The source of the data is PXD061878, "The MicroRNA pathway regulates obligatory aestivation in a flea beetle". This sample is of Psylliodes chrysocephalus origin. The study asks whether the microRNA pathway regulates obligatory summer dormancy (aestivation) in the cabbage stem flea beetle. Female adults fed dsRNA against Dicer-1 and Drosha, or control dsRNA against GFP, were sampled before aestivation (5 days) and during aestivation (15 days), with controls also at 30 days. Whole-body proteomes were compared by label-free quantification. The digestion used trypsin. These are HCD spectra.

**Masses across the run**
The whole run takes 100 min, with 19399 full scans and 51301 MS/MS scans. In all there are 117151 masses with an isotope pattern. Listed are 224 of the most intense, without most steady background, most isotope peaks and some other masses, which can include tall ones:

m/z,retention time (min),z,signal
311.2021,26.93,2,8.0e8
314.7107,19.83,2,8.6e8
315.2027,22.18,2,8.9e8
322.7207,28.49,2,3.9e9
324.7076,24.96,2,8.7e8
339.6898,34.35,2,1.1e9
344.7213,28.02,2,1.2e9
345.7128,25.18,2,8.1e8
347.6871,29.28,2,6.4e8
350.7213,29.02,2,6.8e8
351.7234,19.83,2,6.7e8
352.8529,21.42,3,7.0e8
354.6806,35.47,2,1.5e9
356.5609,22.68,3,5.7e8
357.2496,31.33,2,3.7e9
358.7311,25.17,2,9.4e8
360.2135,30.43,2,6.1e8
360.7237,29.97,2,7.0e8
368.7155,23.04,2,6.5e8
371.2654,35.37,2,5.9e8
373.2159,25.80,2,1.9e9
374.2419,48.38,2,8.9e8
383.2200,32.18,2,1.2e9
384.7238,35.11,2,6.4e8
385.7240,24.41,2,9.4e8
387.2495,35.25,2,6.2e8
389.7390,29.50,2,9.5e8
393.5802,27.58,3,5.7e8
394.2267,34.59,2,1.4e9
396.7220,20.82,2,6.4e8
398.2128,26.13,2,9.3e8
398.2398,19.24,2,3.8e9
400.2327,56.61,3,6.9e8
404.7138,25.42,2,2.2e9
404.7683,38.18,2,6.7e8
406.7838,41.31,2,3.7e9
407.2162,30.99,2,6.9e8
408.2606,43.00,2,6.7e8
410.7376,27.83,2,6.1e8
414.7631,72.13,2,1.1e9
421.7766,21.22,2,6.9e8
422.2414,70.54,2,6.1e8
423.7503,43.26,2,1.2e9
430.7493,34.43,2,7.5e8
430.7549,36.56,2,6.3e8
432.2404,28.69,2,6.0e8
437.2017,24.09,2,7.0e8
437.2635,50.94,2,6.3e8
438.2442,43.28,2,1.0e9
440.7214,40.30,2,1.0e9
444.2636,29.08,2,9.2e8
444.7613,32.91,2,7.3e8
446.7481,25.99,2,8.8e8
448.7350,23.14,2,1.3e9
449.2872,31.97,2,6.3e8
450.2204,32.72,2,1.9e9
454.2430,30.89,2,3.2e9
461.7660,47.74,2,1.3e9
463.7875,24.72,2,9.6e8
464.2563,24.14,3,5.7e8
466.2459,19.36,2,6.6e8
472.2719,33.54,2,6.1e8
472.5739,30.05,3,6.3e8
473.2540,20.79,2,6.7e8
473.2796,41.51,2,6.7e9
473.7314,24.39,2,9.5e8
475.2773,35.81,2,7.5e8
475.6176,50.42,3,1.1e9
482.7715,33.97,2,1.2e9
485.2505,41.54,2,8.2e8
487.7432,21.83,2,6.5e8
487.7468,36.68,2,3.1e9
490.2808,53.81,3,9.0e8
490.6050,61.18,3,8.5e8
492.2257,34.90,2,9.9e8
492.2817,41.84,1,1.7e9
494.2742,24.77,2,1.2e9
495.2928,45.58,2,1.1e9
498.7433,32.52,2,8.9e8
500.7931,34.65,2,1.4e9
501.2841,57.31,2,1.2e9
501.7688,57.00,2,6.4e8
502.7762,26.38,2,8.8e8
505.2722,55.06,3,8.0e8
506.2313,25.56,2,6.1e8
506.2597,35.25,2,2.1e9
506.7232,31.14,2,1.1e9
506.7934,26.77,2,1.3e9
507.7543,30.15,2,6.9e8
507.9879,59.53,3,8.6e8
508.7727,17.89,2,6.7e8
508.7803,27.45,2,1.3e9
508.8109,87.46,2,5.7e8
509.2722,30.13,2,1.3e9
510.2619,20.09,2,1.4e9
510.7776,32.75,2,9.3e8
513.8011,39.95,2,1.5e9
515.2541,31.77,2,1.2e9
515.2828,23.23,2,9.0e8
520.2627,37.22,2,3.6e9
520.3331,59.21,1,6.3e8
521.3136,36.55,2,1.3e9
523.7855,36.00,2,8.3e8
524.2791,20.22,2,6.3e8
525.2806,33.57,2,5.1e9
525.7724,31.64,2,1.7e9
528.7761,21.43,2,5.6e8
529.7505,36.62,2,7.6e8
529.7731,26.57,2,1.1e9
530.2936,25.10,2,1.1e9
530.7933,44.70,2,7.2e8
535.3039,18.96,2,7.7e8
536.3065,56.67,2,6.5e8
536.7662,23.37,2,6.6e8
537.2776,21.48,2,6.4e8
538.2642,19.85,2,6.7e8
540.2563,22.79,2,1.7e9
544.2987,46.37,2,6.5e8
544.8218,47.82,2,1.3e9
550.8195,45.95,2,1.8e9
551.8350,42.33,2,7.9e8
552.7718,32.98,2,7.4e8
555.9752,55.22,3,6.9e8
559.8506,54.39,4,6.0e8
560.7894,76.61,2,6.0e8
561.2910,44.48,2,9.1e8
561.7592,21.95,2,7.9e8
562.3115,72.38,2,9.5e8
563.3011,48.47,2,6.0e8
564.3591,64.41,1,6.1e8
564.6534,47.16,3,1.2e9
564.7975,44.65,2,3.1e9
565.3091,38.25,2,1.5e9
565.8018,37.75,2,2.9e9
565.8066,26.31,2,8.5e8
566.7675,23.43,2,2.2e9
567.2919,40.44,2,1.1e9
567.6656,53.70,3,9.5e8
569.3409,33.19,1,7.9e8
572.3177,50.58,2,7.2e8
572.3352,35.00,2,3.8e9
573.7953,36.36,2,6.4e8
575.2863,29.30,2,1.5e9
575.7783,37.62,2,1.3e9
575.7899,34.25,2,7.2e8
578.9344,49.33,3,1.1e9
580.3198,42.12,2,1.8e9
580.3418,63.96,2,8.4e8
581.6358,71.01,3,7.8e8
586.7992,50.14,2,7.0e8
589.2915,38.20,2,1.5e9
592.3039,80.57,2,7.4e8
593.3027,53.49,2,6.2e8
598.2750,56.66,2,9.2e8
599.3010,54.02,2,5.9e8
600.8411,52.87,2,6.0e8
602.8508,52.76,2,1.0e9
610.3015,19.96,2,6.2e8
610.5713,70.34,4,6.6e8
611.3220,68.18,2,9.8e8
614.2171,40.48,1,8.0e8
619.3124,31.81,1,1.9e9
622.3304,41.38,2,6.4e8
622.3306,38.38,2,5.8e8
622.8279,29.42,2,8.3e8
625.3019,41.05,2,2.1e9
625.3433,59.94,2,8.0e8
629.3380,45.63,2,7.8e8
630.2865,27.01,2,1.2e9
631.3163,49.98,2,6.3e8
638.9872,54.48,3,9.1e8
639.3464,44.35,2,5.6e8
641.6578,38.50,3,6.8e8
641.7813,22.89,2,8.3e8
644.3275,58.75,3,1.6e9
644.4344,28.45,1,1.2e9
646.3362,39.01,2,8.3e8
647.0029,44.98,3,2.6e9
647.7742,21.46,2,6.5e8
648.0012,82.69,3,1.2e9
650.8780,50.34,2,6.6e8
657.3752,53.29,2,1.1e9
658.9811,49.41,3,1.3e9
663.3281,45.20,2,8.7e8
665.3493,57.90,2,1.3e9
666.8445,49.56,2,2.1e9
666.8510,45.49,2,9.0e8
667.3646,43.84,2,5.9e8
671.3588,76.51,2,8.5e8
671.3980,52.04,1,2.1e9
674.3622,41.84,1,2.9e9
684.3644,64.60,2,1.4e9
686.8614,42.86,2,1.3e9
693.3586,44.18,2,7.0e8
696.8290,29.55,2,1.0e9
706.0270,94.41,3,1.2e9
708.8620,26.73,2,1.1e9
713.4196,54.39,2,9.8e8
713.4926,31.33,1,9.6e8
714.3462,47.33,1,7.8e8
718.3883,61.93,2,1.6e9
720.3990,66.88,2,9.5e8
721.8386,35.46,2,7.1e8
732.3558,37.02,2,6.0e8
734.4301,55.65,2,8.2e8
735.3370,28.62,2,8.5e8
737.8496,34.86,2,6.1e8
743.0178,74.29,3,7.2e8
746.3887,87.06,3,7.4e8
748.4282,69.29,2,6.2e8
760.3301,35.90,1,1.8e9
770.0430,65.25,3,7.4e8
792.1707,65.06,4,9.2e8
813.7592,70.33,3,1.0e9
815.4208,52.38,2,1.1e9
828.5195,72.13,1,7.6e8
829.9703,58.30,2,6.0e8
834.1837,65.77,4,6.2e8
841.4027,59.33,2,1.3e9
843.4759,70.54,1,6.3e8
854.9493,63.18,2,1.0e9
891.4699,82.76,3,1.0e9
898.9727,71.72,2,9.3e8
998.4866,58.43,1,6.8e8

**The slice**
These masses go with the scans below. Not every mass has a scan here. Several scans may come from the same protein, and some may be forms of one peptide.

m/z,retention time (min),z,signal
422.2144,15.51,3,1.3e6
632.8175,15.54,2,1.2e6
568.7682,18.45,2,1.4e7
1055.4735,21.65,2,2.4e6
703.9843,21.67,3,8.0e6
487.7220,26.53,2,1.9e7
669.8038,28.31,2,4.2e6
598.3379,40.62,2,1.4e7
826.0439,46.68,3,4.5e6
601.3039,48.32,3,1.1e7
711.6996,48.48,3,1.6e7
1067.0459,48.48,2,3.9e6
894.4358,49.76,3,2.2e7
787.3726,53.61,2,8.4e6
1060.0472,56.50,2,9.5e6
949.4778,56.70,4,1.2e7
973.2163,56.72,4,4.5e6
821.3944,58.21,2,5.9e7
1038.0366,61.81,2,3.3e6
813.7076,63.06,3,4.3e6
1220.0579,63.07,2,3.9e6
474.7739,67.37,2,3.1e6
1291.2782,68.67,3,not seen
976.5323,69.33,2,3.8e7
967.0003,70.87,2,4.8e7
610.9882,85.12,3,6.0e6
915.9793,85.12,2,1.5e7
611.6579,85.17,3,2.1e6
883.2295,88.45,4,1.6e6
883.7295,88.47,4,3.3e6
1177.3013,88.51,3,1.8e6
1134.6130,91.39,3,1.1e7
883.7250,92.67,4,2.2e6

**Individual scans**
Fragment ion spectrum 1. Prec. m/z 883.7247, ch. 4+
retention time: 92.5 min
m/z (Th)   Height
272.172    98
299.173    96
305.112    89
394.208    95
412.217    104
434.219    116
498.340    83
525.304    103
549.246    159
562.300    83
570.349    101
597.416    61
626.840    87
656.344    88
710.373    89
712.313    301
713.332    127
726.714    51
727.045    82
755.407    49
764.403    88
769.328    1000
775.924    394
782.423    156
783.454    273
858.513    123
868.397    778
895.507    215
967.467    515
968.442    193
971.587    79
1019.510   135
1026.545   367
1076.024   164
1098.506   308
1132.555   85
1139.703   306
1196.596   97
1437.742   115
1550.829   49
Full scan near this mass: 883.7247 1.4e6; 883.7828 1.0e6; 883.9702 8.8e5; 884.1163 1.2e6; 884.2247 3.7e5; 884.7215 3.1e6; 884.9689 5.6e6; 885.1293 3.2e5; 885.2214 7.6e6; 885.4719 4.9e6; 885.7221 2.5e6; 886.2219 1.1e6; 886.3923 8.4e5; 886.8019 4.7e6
Potential peptides:
1) LPN(deam)GSELPPLFNFTEHELNIQPALNFVLLPR isolated at M+1, 65%
2) LPNGSELPPLFN(deam)FTEHELNIQPALNFVLLPR isolated at M+1, 15%
3) LPNGSELPPLFNFTEHELN(deam)IQPALNFVLLPR isolated at M+1, 10%
Fragment ions for the leading candidate:
272.172 y2
498.340 y4
570.349 y10^2
597.416 y5
858.513 y7
971.587 y8
1076.024 b19^2
1132.555 b20^2
1139.703 y10
1196.596 b21^2

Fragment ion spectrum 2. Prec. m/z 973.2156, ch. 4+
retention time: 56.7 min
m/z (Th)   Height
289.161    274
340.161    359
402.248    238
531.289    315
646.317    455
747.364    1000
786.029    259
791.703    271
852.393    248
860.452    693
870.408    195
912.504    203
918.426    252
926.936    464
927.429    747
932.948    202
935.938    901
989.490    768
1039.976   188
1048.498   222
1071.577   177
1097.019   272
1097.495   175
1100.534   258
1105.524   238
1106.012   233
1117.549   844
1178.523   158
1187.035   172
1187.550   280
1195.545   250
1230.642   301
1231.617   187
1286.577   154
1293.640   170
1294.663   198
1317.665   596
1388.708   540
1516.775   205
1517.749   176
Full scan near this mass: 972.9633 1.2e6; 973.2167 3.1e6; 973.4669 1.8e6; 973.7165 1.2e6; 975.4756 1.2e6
Potential peptides:
1) QLNLALHSGHSSSYSSSNPQNYQASLQELTDELNR isolated at M+1, 85%
Fragment ions:
289.161 y2
340.161 internal NPQ
402.248 y3
531.289 y4
646.317 y5
747.364 y6
791.703 b22^3
860.452 y7
870.408 b17-17^2
926.936 b18-18^2
927.429 b18-17^2
935.938 b18^2
989.490 y8
1039.976 b20-17^2
1048.498 b20^2
1071.577 b10
1100.534 y9-17
1105.524 b21^2
1117.549 y9
1178.523 b22-17^2
1187.035 b22^2
1230.642 y10
1317.665 y11
1388.708 y12
1516.775 y13

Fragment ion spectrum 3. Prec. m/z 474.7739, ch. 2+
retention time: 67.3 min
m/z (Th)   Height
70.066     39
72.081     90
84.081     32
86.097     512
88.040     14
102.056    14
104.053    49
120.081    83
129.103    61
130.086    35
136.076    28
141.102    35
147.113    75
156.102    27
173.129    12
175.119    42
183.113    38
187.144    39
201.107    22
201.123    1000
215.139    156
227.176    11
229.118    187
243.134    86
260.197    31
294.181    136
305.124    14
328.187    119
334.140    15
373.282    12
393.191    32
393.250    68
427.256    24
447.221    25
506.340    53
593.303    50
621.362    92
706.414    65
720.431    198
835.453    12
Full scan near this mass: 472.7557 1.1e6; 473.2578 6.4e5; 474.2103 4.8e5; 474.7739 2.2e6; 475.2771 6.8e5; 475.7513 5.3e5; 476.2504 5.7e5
Potential peptides:
1) DIVDIVFK, 99%
Fragment ions:
72.081 imm V
84.081 imm K-17
86.097 imm L/I
88.040 a1
120.081 imm F
129.103 y1-18
130.086 y1-17
147.113 y1
201.123 a2
229.118 b2
294.181 y2
328.187 b3
393.250 y3
427.256 internal VDIV
621.362 y5
720.431 y6

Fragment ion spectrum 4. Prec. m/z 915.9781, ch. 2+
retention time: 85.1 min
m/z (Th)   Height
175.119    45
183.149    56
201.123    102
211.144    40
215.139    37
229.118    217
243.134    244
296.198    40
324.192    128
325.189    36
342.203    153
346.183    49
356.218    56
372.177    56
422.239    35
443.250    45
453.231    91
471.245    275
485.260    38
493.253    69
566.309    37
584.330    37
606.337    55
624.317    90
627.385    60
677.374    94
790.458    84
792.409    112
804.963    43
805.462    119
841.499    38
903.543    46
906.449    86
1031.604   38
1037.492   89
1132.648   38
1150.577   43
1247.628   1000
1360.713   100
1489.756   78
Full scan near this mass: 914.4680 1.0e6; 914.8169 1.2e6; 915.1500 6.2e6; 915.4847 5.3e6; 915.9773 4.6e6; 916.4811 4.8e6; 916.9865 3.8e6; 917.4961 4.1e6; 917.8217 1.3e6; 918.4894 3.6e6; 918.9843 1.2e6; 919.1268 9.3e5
Potential peptides:
1) EVIELPLMNPELFMR, 99%
Fragment ions:
175.119 y1
183.149 internal LP-28
201.123 a2
211.144 internal LP
215.139 internal IE-28
229.118 b2
243.134 internal IE
324.192 b3-18
342.203 b3
356.218 internal IEL
443.250 a4
453.231 y3
471.245 b4
566.309 y4
584.330 b5
624.317 y10^2
792.409 y6
906.449 y7
1037.492 y8
1150.577 y9
1247.628 y10
1360.713 y11
1489.756 y12

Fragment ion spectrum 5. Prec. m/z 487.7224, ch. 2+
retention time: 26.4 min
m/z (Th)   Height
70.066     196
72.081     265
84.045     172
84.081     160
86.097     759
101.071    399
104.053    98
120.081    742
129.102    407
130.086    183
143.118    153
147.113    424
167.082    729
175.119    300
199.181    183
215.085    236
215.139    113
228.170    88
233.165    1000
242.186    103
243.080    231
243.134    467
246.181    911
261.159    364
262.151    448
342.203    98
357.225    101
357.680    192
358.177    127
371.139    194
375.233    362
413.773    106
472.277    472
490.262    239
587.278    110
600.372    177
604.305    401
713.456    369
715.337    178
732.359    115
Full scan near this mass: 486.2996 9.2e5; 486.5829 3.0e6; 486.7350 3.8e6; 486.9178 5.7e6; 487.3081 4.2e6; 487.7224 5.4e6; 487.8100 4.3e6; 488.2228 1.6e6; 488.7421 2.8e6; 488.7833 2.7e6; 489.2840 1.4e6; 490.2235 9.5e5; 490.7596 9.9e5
Potential peptides:
1) (pyro)-QMQNDLSR, 99%
Fragment ions:
84.045 a1
86.097 imm L/I
101.071 imm Q
104.053 imm M
175.119 y1
215.085 a2
243.080 b2
262.151 y2
357.225 y3-18
357.680 y6-18^2
371.139 b3
375.233 y3
490.262 y4
587.278 y5-17
604.305 y5
715.337 y6-17
732.359 y6

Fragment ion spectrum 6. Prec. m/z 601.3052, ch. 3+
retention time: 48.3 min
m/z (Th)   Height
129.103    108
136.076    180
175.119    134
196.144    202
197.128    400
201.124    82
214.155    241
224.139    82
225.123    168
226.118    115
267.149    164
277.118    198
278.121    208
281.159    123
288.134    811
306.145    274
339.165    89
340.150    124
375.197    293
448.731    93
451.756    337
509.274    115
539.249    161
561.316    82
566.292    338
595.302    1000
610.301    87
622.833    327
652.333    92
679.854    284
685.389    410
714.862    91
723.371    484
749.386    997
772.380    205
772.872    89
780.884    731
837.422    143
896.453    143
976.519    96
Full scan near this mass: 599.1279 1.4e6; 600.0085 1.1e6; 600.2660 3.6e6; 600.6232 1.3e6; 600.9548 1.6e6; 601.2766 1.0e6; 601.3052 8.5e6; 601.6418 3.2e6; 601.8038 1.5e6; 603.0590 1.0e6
Potential peptides:
1) QLDSNLNDLLDETRR, 99%
Fragment ions:
175.119 y1
214.155 a2
224.139 b2-18
225.123 b2-17
281.159 y4^2
339.165 b3-18
340.150 b3-17
451.756 y7^2
509.274 y8^2
566.292 y9^2
595.302 prec-18^3
622.833 y10^2
679.854 y11^2
714.862 y12-17^2
723.371 y12^2
780.884 y13^2
837.422 y14^2
Further peaks fit a co-eluting peptide: GTFFPLTGM(ox)SK, 2+, precursor 601.30. Ions: b3 306.145, y5 539.249, y6 652.333, y7 749.386, y8 896.453

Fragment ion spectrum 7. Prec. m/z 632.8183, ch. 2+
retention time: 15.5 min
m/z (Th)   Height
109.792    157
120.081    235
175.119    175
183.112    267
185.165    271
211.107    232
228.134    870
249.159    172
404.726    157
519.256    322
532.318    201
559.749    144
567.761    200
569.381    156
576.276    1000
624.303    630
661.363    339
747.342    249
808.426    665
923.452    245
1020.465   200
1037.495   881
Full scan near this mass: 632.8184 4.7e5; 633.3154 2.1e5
Potential peptides:
1) LNNDFEQTRK, 99%
Fragment ions:
120.081 imm F
211.107 b2-17
228.134 b2
404.726 y6^2
519.256 y8^2
532.318 y4
567.761 y9-17^2
576.276 y9^2
624.303 prec-17^2
661.363 y5
808.426 y6
923.452 y7
1020.465 y8-17
1037.495 y8

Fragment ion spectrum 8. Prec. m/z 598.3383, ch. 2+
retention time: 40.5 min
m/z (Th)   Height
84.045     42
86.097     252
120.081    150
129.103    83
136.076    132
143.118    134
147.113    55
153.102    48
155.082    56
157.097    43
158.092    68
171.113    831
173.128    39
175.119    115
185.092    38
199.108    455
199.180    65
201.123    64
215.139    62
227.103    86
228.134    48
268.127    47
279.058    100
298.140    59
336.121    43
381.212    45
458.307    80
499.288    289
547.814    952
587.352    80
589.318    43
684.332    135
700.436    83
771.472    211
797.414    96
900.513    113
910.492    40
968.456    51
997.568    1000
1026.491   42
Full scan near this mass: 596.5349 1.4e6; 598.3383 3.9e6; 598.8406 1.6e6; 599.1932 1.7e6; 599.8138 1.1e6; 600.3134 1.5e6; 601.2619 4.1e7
Potential peptides:
1) TPPEAIELVAR, 99%
Fragment ions:
84.045 imm E-18
86.097 imm L/I
158.092 y1-17
171.113 a2
175.119 y1
199.108 b2
227.103 internal PE
298.140 internal PEA
458.307 y4
499.288 y9^2
547.814 y10^2
587.352 y5
700.436 y6
771.472 y7
900.513 y8
997.568 y9

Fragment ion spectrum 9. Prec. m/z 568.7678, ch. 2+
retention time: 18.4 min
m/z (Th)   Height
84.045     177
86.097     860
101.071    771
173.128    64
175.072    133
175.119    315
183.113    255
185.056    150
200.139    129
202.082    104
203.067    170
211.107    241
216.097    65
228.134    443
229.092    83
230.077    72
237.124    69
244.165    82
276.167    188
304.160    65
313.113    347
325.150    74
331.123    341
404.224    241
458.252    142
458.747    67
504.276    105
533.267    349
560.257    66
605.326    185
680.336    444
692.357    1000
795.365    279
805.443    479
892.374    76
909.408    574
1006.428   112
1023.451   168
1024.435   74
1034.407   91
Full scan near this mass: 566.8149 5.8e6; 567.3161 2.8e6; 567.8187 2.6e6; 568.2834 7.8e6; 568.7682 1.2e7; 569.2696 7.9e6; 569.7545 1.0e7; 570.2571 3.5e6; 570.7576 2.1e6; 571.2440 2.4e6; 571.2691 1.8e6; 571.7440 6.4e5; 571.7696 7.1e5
Compared with scan 7, the neutral mass is about 128.10 Da lighter. The peaks in common include that scan's b2. Shifted by that mass: that scan's y4 to 404.224 (y3 here), y5 to 533.267 (y4 here), y6 to 680.336 (y5 here), y7 to 795.365 (y6 here), y8 to 909.408 (y7 here).
Potential peptides:
1) LNNDFEQTR, 99%
Fragment ions:
84.045 imm E-18
86.097 imm L/I
101.071 imm Q
175.119 y1
200.139 a2
202.082 internal ND-28
211.107 b2-17
228.134 b2
229.092 internal NN
230.077 internal ND
276.167 y2
325.150 b3-17
404.224 y3
533.267 y4
560.257 prec-17^2
680.336 y5
795.365 y6
892.374 y7-17
909.408 y7
1006.428 y8-17
1023.451 y8
Further peaks fit a co-eluting peptide: DSQISTTVER, 2+, precursor 568.28. Ions: b2 203.067, y2 304.160, b3 331.123, y4 504.276, y5 605.326, y6 692.357, y7 805.443

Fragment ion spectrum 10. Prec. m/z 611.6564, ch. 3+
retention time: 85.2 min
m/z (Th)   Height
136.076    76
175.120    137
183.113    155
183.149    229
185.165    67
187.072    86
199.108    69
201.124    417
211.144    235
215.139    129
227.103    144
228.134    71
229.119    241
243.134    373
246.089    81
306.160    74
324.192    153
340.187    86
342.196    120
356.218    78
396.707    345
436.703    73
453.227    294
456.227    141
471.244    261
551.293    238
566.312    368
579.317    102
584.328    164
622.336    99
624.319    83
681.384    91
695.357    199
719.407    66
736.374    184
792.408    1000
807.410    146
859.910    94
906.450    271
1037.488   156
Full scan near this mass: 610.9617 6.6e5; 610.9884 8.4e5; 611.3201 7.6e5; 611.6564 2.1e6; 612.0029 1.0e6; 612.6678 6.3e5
Potential peptides:
1) EVIELPLMNPELFMR isolated at M+2, 99%
Fragment ions:
175.120 y1
183.149 internal LP-28
199.108 internal PE-28
201.124 a2
211.144 internal LP
215.139 internal IE-28
227.103 internal PE
229.119 b2
243.134 internal IE
246.089 internal MN
306.160 y2
324.192 b3-18
340.187 internal ELP
356.218 internal IEL
396.707 y6^2
453.227 y3
456.227 internal PLMN
471.244 b4
566.312 y4
584.328 b5
624.319 y10^2
681.384 b6
695.357 y5
736.374 y12-18^2
792.408 y6
906.450 y7
1037.488 y8

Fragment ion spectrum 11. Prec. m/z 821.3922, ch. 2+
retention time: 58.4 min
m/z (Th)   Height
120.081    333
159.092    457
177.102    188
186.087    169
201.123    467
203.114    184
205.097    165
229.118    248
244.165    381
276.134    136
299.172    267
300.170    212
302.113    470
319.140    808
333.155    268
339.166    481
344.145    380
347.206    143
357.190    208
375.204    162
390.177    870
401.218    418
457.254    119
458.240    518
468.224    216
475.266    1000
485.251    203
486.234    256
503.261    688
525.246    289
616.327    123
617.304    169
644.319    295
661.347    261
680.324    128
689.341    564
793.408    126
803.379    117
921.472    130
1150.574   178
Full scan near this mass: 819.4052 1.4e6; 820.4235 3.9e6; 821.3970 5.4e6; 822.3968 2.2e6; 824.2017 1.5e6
Potential peptides:
1) DLDFTQQIESGYPK isolated at M+1, 99%
Fragment ions:
120.081 imm F
201.123 a2
229.118 b2
244.165 y2
344.145 b3
680.324 y6
793.408 y7
921.472 y8
1150.574 y10

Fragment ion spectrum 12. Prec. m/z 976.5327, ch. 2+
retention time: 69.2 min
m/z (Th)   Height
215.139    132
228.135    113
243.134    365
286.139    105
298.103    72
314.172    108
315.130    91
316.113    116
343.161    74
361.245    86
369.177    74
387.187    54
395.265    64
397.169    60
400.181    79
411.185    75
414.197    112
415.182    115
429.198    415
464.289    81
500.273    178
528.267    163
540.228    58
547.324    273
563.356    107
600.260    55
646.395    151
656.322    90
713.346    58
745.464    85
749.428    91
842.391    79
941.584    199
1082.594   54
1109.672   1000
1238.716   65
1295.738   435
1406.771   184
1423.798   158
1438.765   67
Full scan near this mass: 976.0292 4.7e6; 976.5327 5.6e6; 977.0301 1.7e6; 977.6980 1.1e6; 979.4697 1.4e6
Potential peptides: unknown

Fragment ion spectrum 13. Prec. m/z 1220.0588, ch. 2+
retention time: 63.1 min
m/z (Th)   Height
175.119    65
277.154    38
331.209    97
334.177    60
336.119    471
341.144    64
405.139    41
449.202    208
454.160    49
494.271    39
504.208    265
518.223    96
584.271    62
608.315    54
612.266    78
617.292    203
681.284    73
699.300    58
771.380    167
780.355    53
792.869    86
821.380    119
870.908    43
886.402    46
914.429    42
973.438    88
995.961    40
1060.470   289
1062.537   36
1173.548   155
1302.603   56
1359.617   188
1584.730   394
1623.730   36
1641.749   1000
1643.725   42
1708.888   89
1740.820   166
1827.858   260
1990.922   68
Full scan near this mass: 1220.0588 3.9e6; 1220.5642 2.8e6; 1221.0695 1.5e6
Potential peptides:
1) DGYLYSVGPQGEISSDYNYGVR, 99%
Fragment ions:
175.119 y1
277.154 internal YL
331.209 y3
334.177 internal GYL
336.119 b3
449.202 b4
494.271 y4
584.271 a5
608.315 y5
612.266 b5
681.284 b6-18
699.300 b6
771.380 y6
780.355 b7-18
792.869 y14^2
821.380 y15^2
870.908 y16^2
886.402 y7
914.429 y17^2
973.438 y8
995.961 y18^2
1060.470 y9
1173.548 y10
1302.603 y11
1359.617 y12
1584.730 y14
1623.730 y15-18
1641.749 y15
1740.820 y16
1827.858 y17
1990.922 y18

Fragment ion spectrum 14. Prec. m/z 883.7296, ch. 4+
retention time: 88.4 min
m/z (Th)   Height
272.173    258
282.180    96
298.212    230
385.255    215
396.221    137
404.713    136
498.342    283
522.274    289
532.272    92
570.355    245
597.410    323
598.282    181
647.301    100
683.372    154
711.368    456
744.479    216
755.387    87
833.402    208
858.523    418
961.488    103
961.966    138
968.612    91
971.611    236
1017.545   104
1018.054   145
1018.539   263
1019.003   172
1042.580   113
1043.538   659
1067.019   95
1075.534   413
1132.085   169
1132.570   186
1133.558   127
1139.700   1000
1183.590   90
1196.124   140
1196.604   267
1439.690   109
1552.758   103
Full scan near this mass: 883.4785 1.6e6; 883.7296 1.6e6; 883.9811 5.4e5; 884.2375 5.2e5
Potential peptides:
1) LPNGSELPPLFNFTEHELNIQPALNFVLLPR isolated at M+2, 85%
Fragment ions:
272.173 y2
282.180 internal PAL
385.255 y3
498.342 y4
522.274 internal LFNF
570.355 y10^2
597.410 y5
598.282 b6
683.372 a7
711.368 b7
744.479 y6
858.523 y7
961.966 b17^2
971.611 y8
1067.019 b19-17^2
1075.534 b19^2
1132.085 b20^2
1139.700 y10
1196.124 b21^2

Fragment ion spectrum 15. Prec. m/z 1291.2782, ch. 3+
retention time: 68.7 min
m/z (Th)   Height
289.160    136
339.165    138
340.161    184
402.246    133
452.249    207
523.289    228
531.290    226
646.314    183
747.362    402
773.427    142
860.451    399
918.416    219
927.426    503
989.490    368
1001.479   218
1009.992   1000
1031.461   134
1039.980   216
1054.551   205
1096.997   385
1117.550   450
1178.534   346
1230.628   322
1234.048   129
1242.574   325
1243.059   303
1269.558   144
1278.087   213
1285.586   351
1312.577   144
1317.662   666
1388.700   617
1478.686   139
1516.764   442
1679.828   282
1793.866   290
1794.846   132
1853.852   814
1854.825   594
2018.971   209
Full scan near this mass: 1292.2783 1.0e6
Potential peptides:
1) (pyro)-QLNLALHSGHSSSYSSSNPQNYQASLQELTDELNR, 99%
Fragment ions:
289.160 y2
339.165 b3
340.161 internal NPQ
402.246 y3
452.249 b4
523.289 b5
531.290 y4
646.314 y5
747.362 y6
773.427 b7
860.451 b8
918.416 b18-18^2
927.426 b18^2
989.490 y8
1001.479 y17-17^2
1009.992 y17^2
1031.461 b20-17^2
1039.980 b20^2
1054.551 b10
1096.997 b21^2
1117.550 y9
1178.534 b22^2
1230.628 y10
1234.048 b23-17^2
1242.574 b23^2
1269.558 b24-17^2
1278.087 b24^2
1285.586 prec-17^3
1312.577 b25-18^2
1317.662 y11
1388.700 y12
1478.686 b14
1516.764 y13
1679.828 y14
1793.866 y15
1853.852 b18
2018.971 y17

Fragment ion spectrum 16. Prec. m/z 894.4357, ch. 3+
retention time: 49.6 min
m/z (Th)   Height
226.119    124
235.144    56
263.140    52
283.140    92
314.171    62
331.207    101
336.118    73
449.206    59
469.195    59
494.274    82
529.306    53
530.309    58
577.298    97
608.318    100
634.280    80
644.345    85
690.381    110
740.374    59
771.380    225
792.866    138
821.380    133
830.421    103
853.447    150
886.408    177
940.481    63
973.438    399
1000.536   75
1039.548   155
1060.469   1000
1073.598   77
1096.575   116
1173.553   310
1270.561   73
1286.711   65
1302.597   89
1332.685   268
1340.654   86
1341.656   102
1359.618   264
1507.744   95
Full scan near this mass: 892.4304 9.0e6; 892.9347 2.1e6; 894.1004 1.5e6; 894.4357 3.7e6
Potential peptides:
1) LKDGYLYSVGPQGEISSDYNYGVR isolated at M+1, 99%
Fragment ions:
226.119 internal PQ
283.140 internal GPQ
331.207 y3
336.118 internal DGY
449.206 internal DGYL
494.274 y4
577.298 b5
608.318 y5
690.381 b6
771.380 y6
792.866 y14^2
821.380 y15^2
853.447 b7
886.408 y7
940.481 b8
973.438 y8
1039.548 b9
1060.469 y9
1096.575 b10
1173.553 y10
1302.597 y11
1340.654 prec^2
1359.618 y12
1507.744 b14

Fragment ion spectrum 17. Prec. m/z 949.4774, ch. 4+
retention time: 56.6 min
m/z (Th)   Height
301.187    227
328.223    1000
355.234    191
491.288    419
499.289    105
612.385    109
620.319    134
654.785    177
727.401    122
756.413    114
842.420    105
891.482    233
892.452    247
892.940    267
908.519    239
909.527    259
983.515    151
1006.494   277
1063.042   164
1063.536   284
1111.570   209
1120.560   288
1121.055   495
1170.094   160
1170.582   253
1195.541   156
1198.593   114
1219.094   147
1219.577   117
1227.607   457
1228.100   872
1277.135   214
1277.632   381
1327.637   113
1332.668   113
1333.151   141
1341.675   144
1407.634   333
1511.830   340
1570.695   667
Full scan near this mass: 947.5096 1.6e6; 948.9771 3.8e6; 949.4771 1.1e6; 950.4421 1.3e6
Potential peptides:
1) LQLGSLDQQQQVDVDLDLTQQVESGYPNHNKPGK isolated at M+3, 85%
Fragment ions:
301.187 y3
355.234 b3
499.289 b5
727.401 b7
891.482 y8
892.452 y16^2
983.515 b9
1006.494 y18^2
1063.042 y19^2
1063.536 y19^2 13C
1111.570 b10
1120.560 y20^2
1121.055 y20^2 13C
1170.094 y21^2
1198.593 y11
1219.094 y22-17^2
1227.607 y22^2
1228.100 y22^2 13C
1277.135 y23^2
1277.632 y23^2 13C
1327.637 y12
1332.668 y24-17^2

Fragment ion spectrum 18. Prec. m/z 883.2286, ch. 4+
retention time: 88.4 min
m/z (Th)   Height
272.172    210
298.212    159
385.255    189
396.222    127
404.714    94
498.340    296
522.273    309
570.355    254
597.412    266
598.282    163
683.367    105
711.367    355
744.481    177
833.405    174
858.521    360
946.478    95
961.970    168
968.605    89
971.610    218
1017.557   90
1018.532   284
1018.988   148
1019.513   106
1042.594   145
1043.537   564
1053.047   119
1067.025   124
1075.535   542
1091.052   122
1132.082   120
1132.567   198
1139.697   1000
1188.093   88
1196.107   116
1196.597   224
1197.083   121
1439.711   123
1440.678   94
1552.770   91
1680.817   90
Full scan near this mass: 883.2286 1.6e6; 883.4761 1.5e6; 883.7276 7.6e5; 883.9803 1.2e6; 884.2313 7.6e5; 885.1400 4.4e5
Potential peptides:
1) LPNGSELPPLFNFTEHELNIQPALNFVLLPR, 90%
Fragment ions:
272.172 y2
385.255 y3
396.222 internal PALN
498.340 y4
522.273 internal LFNF
570.355 y10^2
597.412 y5
598.282 b6
711.367 b7
744.481 y6
858.521 y7
961.970 b17^2
971.610 y8
1067.025 b19-17^2
1075.535 b19^2
1132.082 b20^2
1139.697 y10
1196.107 b21^2

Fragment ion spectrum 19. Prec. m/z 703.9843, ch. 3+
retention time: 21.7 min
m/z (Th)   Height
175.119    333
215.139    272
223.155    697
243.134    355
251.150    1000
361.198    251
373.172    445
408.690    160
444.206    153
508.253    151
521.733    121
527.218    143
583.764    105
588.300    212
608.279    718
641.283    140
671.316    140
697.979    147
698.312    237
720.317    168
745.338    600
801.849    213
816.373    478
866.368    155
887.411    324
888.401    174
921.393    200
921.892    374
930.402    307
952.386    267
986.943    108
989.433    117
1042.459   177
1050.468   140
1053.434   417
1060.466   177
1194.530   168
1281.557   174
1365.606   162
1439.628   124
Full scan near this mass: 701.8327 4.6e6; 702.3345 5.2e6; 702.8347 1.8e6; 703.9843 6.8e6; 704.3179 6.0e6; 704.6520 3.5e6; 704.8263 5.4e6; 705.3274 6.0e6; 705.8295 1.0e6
Potential peptides:
1) HLQEYSASGSYAAHGNFDR, 99%
Fragment ions:
175.119 y1
223.155 a2
251.150 b2
361.198 b3-18
373.172 y6^2
408.690 y7^2
444.206 y8^2
508.253 b4
521.733 b10-18^2
608.279 y5
641.283 y12^2
671.316 b5
697.979 prec-18^3
698.312 prec-17^3
720.317 y14^2
745.338 y6
801.849 y15^2
816.373 y7
866.368 y16^2
887.411 y8
921.393 y17-18^2
921.892 y17-17^2
930.402 y17^2
986.943 y18^2
1042.459 b10-18
1050.468 y9
1060.466 b10
1194.530 y11
1281.557 y12
1365.606 b13
1439.628 y14

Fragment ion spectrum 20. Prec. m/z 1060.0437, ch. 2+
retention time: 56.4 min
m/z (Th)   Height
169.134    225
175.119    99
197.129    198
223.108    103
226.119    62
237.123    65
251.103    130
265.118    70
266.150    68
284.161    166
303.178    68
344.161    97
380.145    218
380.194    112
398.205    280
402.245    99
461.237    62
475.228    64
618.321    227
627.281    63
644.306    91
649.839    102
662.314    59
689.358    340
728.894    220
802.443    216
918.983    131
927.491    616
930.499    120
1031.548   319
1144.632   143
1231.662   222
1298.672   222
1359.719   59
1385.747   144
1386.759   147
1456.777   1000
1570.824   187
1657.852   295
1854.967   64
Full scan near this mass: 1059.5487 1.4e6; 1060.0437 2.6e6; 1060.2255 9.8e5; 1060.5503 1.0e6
Potential peptides:
1) YTPVSNPQSLTQLASEVQR isolated at M+1, 99%
Fragment ions:
169.134 internal PV-28
175.119 y1
197.129 internal PV
226.119 internal PQ
237.123 a2
265.118 b2
266.150 internal PVS-18
284.161 internal PVS
303.178 y2
344.161 b3-18
398.205 internal PVSN
402.245 y3
461.237 b4
618.321 y5
644.306 b6-18
662.314 b6
689.358 y6
728.894 y13^2
802.443 y7
918.983 y17-17^2
927.491 y17^2
930.499 y8
1031.548 y9
1144.632 y10
1231.662 y11
1359.719 y12
1456.777 y13
1570.824 y14
1657.852 y15

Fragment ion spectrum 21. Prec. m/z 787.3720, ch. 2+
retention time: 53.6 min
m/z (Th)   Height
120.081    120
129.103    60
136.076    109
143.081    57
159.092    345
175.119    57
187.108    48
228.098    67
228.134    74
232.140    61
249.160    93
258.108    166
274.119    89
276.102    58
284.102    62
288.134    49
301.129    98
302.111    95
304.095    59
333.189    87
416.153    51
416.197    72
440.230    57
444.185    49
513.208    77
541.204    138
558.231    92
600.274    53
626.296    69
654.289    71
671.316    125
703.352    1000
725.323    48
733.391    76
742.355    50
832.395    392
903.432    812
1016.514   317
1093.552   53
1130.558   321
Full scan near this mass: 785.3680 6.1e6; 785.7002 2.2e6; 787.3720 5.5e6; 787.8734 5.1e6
Potential peptides:
1) AADWNLAEPSWTGR, 99%
Fragment ions:
143.081 b2
159.092 imm W
175.119 y1
228.134 internal NL
232.140 y2
258.108 b3
274.119 internal SW
288.134 internal WT
301.129 internal WN
302.111 internal DW
333.189 y3
416.153 internal DWN
444.185 b4
541.204 b5-17
558.231 b5
654.289 b6-17
671.316 b6
703.352 y6
725.323 b7-17
742.355 b7
832.395 y7
903.432 y8
1016.514 y9
1130.558 y10

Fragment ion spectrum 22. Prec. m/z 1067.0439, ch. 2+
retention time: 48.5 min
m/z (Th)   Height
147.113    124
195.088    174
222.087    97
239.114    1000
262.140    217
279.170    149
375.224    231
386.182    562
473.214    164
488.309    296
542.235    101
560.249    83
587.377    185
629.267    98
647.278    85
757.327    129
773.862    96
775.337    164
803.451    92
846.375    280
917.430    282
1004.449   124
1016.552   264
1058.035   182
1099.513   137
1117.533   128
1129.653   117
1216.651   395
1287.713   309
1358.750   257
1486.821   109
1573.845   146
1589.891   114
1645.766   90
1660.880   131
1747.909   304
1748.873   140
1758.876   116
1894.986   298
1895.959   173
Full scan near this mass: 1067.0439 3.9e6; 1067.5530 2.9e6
Potential peptides:
1) THFSSSQAASLVNTDVLLDK, 99%
Fragment ions:
147.113 y1
239.114 b2
262.140 y2
375.224 y3
386.182 b3
473.214 b4
488.309 y4
542.235 b5-18
560.249 b5
587.377 y5
629.267 b6-18
647.278 b6
757.327 b7-18
773.862 b15^2
775.337 b7
803.451 y7
846.375 b8
1004.449 b10
1016.552 y9
1058.035 prec-18^2
1099.513 b11-18
1117.533 b11
1129.653 y10
1287.713 y12
1358.750 y13
1486.821 y14
1573.845 y15
1645.766 b16
1660.880 y16
1747.909 y17
1758.876 b17
1894.986 y18

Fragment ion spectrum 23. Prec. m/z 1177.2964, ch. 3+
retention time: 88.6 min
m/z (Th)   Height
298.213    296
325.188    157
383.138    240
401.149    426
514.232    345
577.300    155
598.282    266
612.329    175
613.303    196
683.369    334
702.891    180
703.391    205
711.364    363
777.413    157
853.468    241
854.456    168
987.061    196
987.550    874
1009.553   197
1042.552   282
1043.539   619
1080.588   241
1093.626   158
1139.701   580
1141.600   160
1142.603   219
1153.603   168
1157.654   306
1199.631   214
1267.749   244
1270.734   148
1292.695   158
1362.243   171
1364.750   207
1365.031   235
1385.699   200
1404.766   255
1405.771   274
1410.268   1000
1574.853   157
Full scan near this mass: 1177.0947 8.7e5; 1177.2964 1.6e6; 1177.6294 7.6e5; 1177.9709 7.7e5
Same neutral mass as scan 18, in a different charge state and at about the same time. Recurring here: scan 18's b6, b7 and y10.
Potential peptides:
1) LPNGSELPPLFNFTEHELNIQPALNFVLLPR, 60%
Fragment ions:
325.188 b3
598.282 b6
683.369 a7
711.364 b7
1139.701 y10
1267.749 y11
1410.268 y24^2
1574.853 y27^2

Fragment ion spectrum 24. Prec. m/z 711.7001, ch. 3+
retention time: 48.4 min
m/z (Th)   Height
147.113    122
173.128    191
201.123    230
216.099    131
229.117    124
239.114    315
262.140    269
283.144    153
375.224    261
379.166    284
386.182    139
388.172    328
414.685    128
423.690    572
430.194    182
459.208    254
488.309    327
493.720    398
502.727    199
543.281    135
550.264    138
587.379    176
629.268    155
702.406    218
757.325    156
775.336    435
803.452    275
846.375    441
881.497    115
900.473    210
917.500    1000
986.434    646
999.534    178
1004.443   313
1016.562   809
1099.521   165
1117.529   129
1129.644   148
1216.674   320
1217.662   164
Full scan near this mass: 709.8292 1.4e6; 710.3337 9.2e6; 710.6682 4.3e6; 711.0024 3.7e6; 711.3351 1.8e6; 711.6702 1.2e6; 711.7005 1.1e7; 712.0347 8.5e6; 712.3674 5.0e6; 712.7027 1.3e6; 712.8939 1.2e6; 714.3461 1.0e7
Same neutral mass as scan 22, at another charge and at about the same time. Recurring here: scan 22's y1, y2, y3, y4, y5, y7, y9 and y10.
Potential peptides:
1) THFSSSQAASLVNTDVLLDK, 99%
Fragment ions:
147.113 y1
173.128 internal SL-28
201.123 internal SL
216.099 internal SQ
229.117 internal LD
239.114 b2
262.140 y2
375.224 y3
379.166 b7-18^2
386.182 b3
388.172 b7^2
414.685 b8-18^2
423.690 b8^2
430.194 internal VNTD
459.208 b9^2
488.309 y4
493.720 b10-18^2
502.727 b10^2
550.264 b11-18^2
587.379 y5
629.268 b6-18
702.406 y6
757.325 b7-18
775.336 b7
803.452 y7
846.375 b8
900.473 y8-17
917.500 y8
986.434 b10-18
999.534 y9-17
1004.443 b10
1016.562 y9
1099.521 b11-18
1117.529 b11
1129.644 y10
1216.674 y11

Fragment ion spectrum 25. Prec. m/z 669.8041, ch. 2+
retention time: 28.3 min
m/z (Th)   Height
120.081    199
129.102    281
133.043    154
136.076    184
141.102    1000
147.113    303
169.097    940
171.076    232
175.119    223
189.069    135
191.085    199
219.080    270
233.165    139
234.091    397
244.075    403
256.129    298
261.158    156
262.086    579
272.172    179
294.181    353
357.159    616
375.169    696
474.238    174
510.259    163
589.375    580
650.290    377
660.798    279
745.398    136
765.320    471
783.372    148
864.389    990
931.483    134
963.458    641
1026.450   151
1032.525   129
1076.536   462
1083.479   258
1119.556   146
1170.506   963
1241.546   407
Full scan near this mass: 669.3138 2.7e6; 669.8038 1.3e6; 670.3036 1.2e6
Potential peptides:
1) PASGGGESWSEFK, 99%
Fragment ions:
120.081 imm F
129.102 y1-18
141.102 a2
147.113 y1
169.097 b2
256.129 b3
294.181 y2
510.259 y4
660.798 prec-18^2
783.372 y6
1026.450 y9
1083.479 y10
1170.506 y11
1241.546 y12

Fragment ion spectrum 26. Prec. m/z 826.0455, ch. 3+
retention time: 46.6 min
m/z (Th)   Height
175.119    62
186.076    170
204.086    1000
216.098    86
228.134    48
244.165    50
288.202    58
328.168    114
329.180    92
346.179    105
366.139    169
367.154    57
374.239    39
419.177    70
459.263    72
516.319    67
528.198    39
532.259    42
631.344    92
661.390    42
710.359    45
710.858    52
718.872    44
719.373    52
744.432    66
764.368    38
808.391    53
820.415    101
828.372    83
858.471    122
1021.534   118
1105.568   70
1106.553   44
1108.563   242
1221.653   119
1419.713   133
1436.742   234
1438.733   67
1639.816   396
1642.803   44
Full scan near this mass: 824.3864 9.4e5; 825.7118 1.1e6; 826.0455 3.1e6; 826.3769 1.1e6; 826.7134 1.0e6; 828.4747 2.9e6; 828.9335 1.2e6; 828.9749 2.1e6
Potential peptides:
1) TN(HexNAc2Hex3Fuc1)ISYNLDEVIR isolated at M+1, 90%
Fragment ions:
175.119 y1
186.076 oxonium HexNAc-H2O
204.086 oxonium HexNAc
216.098 b2
228.134 internal NI
288.202 y2
329.180 b3
366.139 oxonium HexHexNAc
516.319 y4
528.198 oxonium Hex2HexNAc
631.344 y5
718.872 Y0^2
719.373 Y0^2 13C
744.432 y6
820.415 Y1^2
858.471 y7
1021.534 y8
1108.563 y9
1221.653 y10
1436.742 Y0
1639.816 Y1

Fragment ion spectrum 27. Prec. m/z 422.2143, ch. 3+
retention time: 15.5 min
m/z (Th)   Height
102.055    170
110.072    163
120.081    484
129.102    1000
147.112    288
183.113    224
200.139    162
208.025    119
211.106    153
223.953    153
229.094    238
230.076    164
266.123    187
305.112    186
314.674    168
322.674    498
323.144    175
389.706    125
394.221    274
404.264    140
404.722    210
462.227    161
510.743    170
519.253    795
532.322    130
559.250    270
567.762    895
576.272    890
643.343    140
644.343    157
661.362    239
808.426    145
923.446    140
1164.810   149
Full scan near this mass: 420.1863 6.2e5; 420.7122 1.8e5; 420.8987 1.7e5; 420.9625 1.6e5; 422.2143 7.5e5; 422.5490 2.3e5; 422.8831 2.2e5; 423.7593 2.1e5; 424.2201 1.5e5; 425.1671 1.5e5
The same neutral mass as scan 7, at another charge and at about the same time. Shared peaks include scan 7's y4, y5, y6, y6^2, y7, y8^2 and y9^2.
Potential peptides:
1) LNNDFEQTRK, 99%
Fragment ions:
102.055 imm E
120.081 imm F
129.102 y1-18
147.112 y1
200.139 a2
211.106 b2-17
229.094 internal NN
230.076 internal ND
322.674 y5-17^2
404.264 y3
404.722 y6^2
462.227 y7^2
510.743 y8-17^2
519.253 y8^2
532.322 y4
567.762 y9-17^2
576.272 y9^2
643.343 y5-18
644.343 y5-17
661.362 y5
808.426 y6
923.446 y7

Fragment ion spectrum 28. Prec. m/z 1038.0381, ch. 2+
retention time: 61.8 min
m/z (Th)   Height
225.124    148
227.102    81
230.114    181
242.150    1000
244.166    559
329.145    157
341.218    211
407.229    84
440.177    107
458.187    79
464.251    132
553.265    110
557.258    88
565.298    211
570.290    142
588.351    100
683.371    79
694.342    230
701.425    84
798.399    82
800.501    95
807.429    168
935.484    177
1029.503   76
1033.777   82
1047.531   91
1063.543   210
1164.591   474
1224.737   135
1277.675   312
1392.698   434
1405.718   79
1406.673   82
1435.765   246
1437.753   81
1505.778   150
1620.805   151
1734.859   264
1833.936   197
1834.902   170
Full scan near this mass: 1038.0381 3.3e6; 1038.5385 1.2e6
Potential peptides:
1) LQVNDLDLTQQIETGYPK, 99%
Fragment ions:
225.124 b2-17
230.114 internal TQ
242.150 b2
244.166 y2
329.145 internal VND
341.218 b3
407.229 y3
458.187 internal NDLD
464.251 y4
553.265 b5-17
565.298 y5
570.290 b5
683.371 b6
694.342 y6
798.399 b7
807.429 y7
935.484 y8
1063.543 y9
1164.591 y10
1277.675 y11
1392.698 y12
1505.778 y13
1620.805 y14
1734.859 y15
1833.936 y16

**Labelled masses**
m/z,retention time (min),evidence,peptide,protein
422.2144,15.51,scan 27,LNNDFEQTRK,Uncharacterized protein (A0A9P0CEZ3)
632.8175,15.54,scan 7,LNNDFEQTRK,Uncharacterized protein (A0A9P0CEZ3)
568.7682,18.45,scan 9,LNNDFEQTR,Uncharacterized protein (A0A9P0CEZ3)
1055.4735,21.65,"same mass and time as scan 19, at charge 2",HLQEYSASGSYAAHGNFDR,Uncharacterized protein (A0A9P0CEZ3)
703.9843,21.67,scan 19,HLQEYSASGSYAAHGNFDR,Uncharacterized protein (A0A9P0CEZ3)
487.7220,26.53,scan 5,(pyro)-QMQNDLSR,Uncharacterized protein (A0A9P0CEZ3)
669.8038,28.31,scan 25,PASGGGESWSEFK,NECAP PHear domain-containing protein (A0A9P0CIY7)
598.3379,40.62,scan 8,TPPEAIELVAR,Protein kinase domain-containing protein (A0A9P0G764)
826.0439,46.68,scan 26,TN(HexNAc2Hex3Fuc1)ISYNLDEVIR isolated at M+1,Uncharacterized protein (A0A9P0CEZ3)
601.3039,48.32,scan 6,QLDSNLNDLLDETRR,Uncharacterized protein (A0A9P0CEZ3)
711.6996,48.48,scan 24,THFSSSQAASLVNTDVLLDK,Uncharacterized protein (A0A9P0CEZ3)
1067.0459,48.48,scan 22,THFSSSQAASLVNTDVLLDK,Uncharacterized protein (A0A9P0CEZ3)
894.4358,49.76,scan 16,LKDGYLYSVGPQGEISSDYNYGVR isolated at M+1,Uncharacterized protein (A0A9P0CEZ3)
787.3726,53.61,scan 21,AADWNLAEPSWTGR,NECAP PHear domain-containing protein (A0A9P0CIY7)
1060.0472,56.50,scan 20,YTPVSNPQSLTQLASEVQR isolated at M+1,Uncharacterized protein (A0A9P0CEZ3)
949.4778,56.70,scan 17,LQLGSLDQQQQVDVDLDLTQQVESGYPNHNKPGK isolated at M+3,Uncharacterized protein (A0A9P0CEZ3)
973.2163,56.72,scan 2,QLNLALHSGHSSSYSSSNPQNYQASLQELTDELNR isolated at M+1,Uncharacterized protein (A0A9P0CEZ3)
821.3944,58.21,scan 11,DLDFTQQIESGYPK isolated at M+1,Uncharacterized protein (A0A9P0CEZ3)
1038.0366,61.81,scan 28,LQVNDLDLTQQIETGYPK,Uncharacterized protein (A0A9P0CEZ3)
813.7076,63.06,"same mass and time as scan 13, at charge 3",DGYLYSVGPQGEISSDYNYGVR,Uncharacterized protein (A0A9P0CEZ3)
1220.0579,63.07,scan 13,DGYLYSVGPQGEISSDYNYGVR,Uncharacterized protein (A0A9P0CEZ3)
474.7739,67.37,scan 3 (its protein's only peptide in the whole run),DIVDIVFK,Peroxisomal membrane protein 11B (A0A9P0D020) (rests on one peptide)
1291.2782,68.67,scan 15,(pyro)-QLNLALHSGHSSSYSSSNPQNYQASLQELTDELNR,Uncharacterized protein (A0A9P0CEZ3)
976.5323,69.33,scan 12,unassigned,-
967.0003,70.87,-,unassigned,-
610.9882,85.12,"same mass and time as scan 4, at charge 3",EVIELPLMNPELFMR,AAA+ ATPase domain-containing protein (A0A9P0GLE8)
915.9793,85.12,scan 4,EVIELPLMNPELFMR,AAA+ ATPase domain-containing protein (A0A9P0GLE8)
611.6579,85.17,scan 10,EVIELPLMNPELFMR isolated at M+2,AAA+ ATPase domain-containing protein (A0A9P0GLE8)
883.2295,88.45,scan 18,LPNGSELPPLFNFTEHELNIQPALNFVLLPR,Protein kinase domain-containing protein (A0A9P0G764)
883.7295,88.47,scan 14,LPNGSELPPLFNFTEHELNIQPALNFVLLPR isolated at M+2,Protein kinase domain-containing protein (A0A9P0G764)
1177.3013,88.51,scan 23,LPNGSELPPLFNFTEHELNIQPALNFVLLPR (uncertain),"Protein kinase domain-containing protein (A0A9P0G764), if the peptide is right"
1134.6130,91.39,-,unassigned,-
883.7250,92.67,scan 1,LPN(deam)GSELPPLFNFTEHELNIQPALNFVLLPR isolated at M+1 (uncertain),Protein kinase domain-containing protein (A0A9P0G764)

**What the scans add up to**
- Scans 1, 8, 14 and 18: 2 peptides of Protein kinase domain-containing protein (PSYICH_LOCUS1339, A0A9P0G764). These scans cover residues 309-319 and 350-380 of its 419 residues. Scan 23 may belong here too.
- Scans 2, 5, 6, 7, 9, 11, 13, 15, 16, 17, 19, 20, 22, 24, 26, 27 and 28: 14 peptides of Uncharacterized protein (PSYICH_LOCUS3281, A0A9P0CEZ3). These scans cover residues 118-171, 178-189, 197-220, 237-246, 298-340, 345-363, 934-947, 991-1024 and 1290-1307 of its 1857 residues.
- Scans 21 and 25: 2 peptides of NECAP PHear domain-containing protein (PSYICH_LOCUS1489, A0A9P0CIY7). These scans cover residues 30-43 and 210-222 of its 241 residues.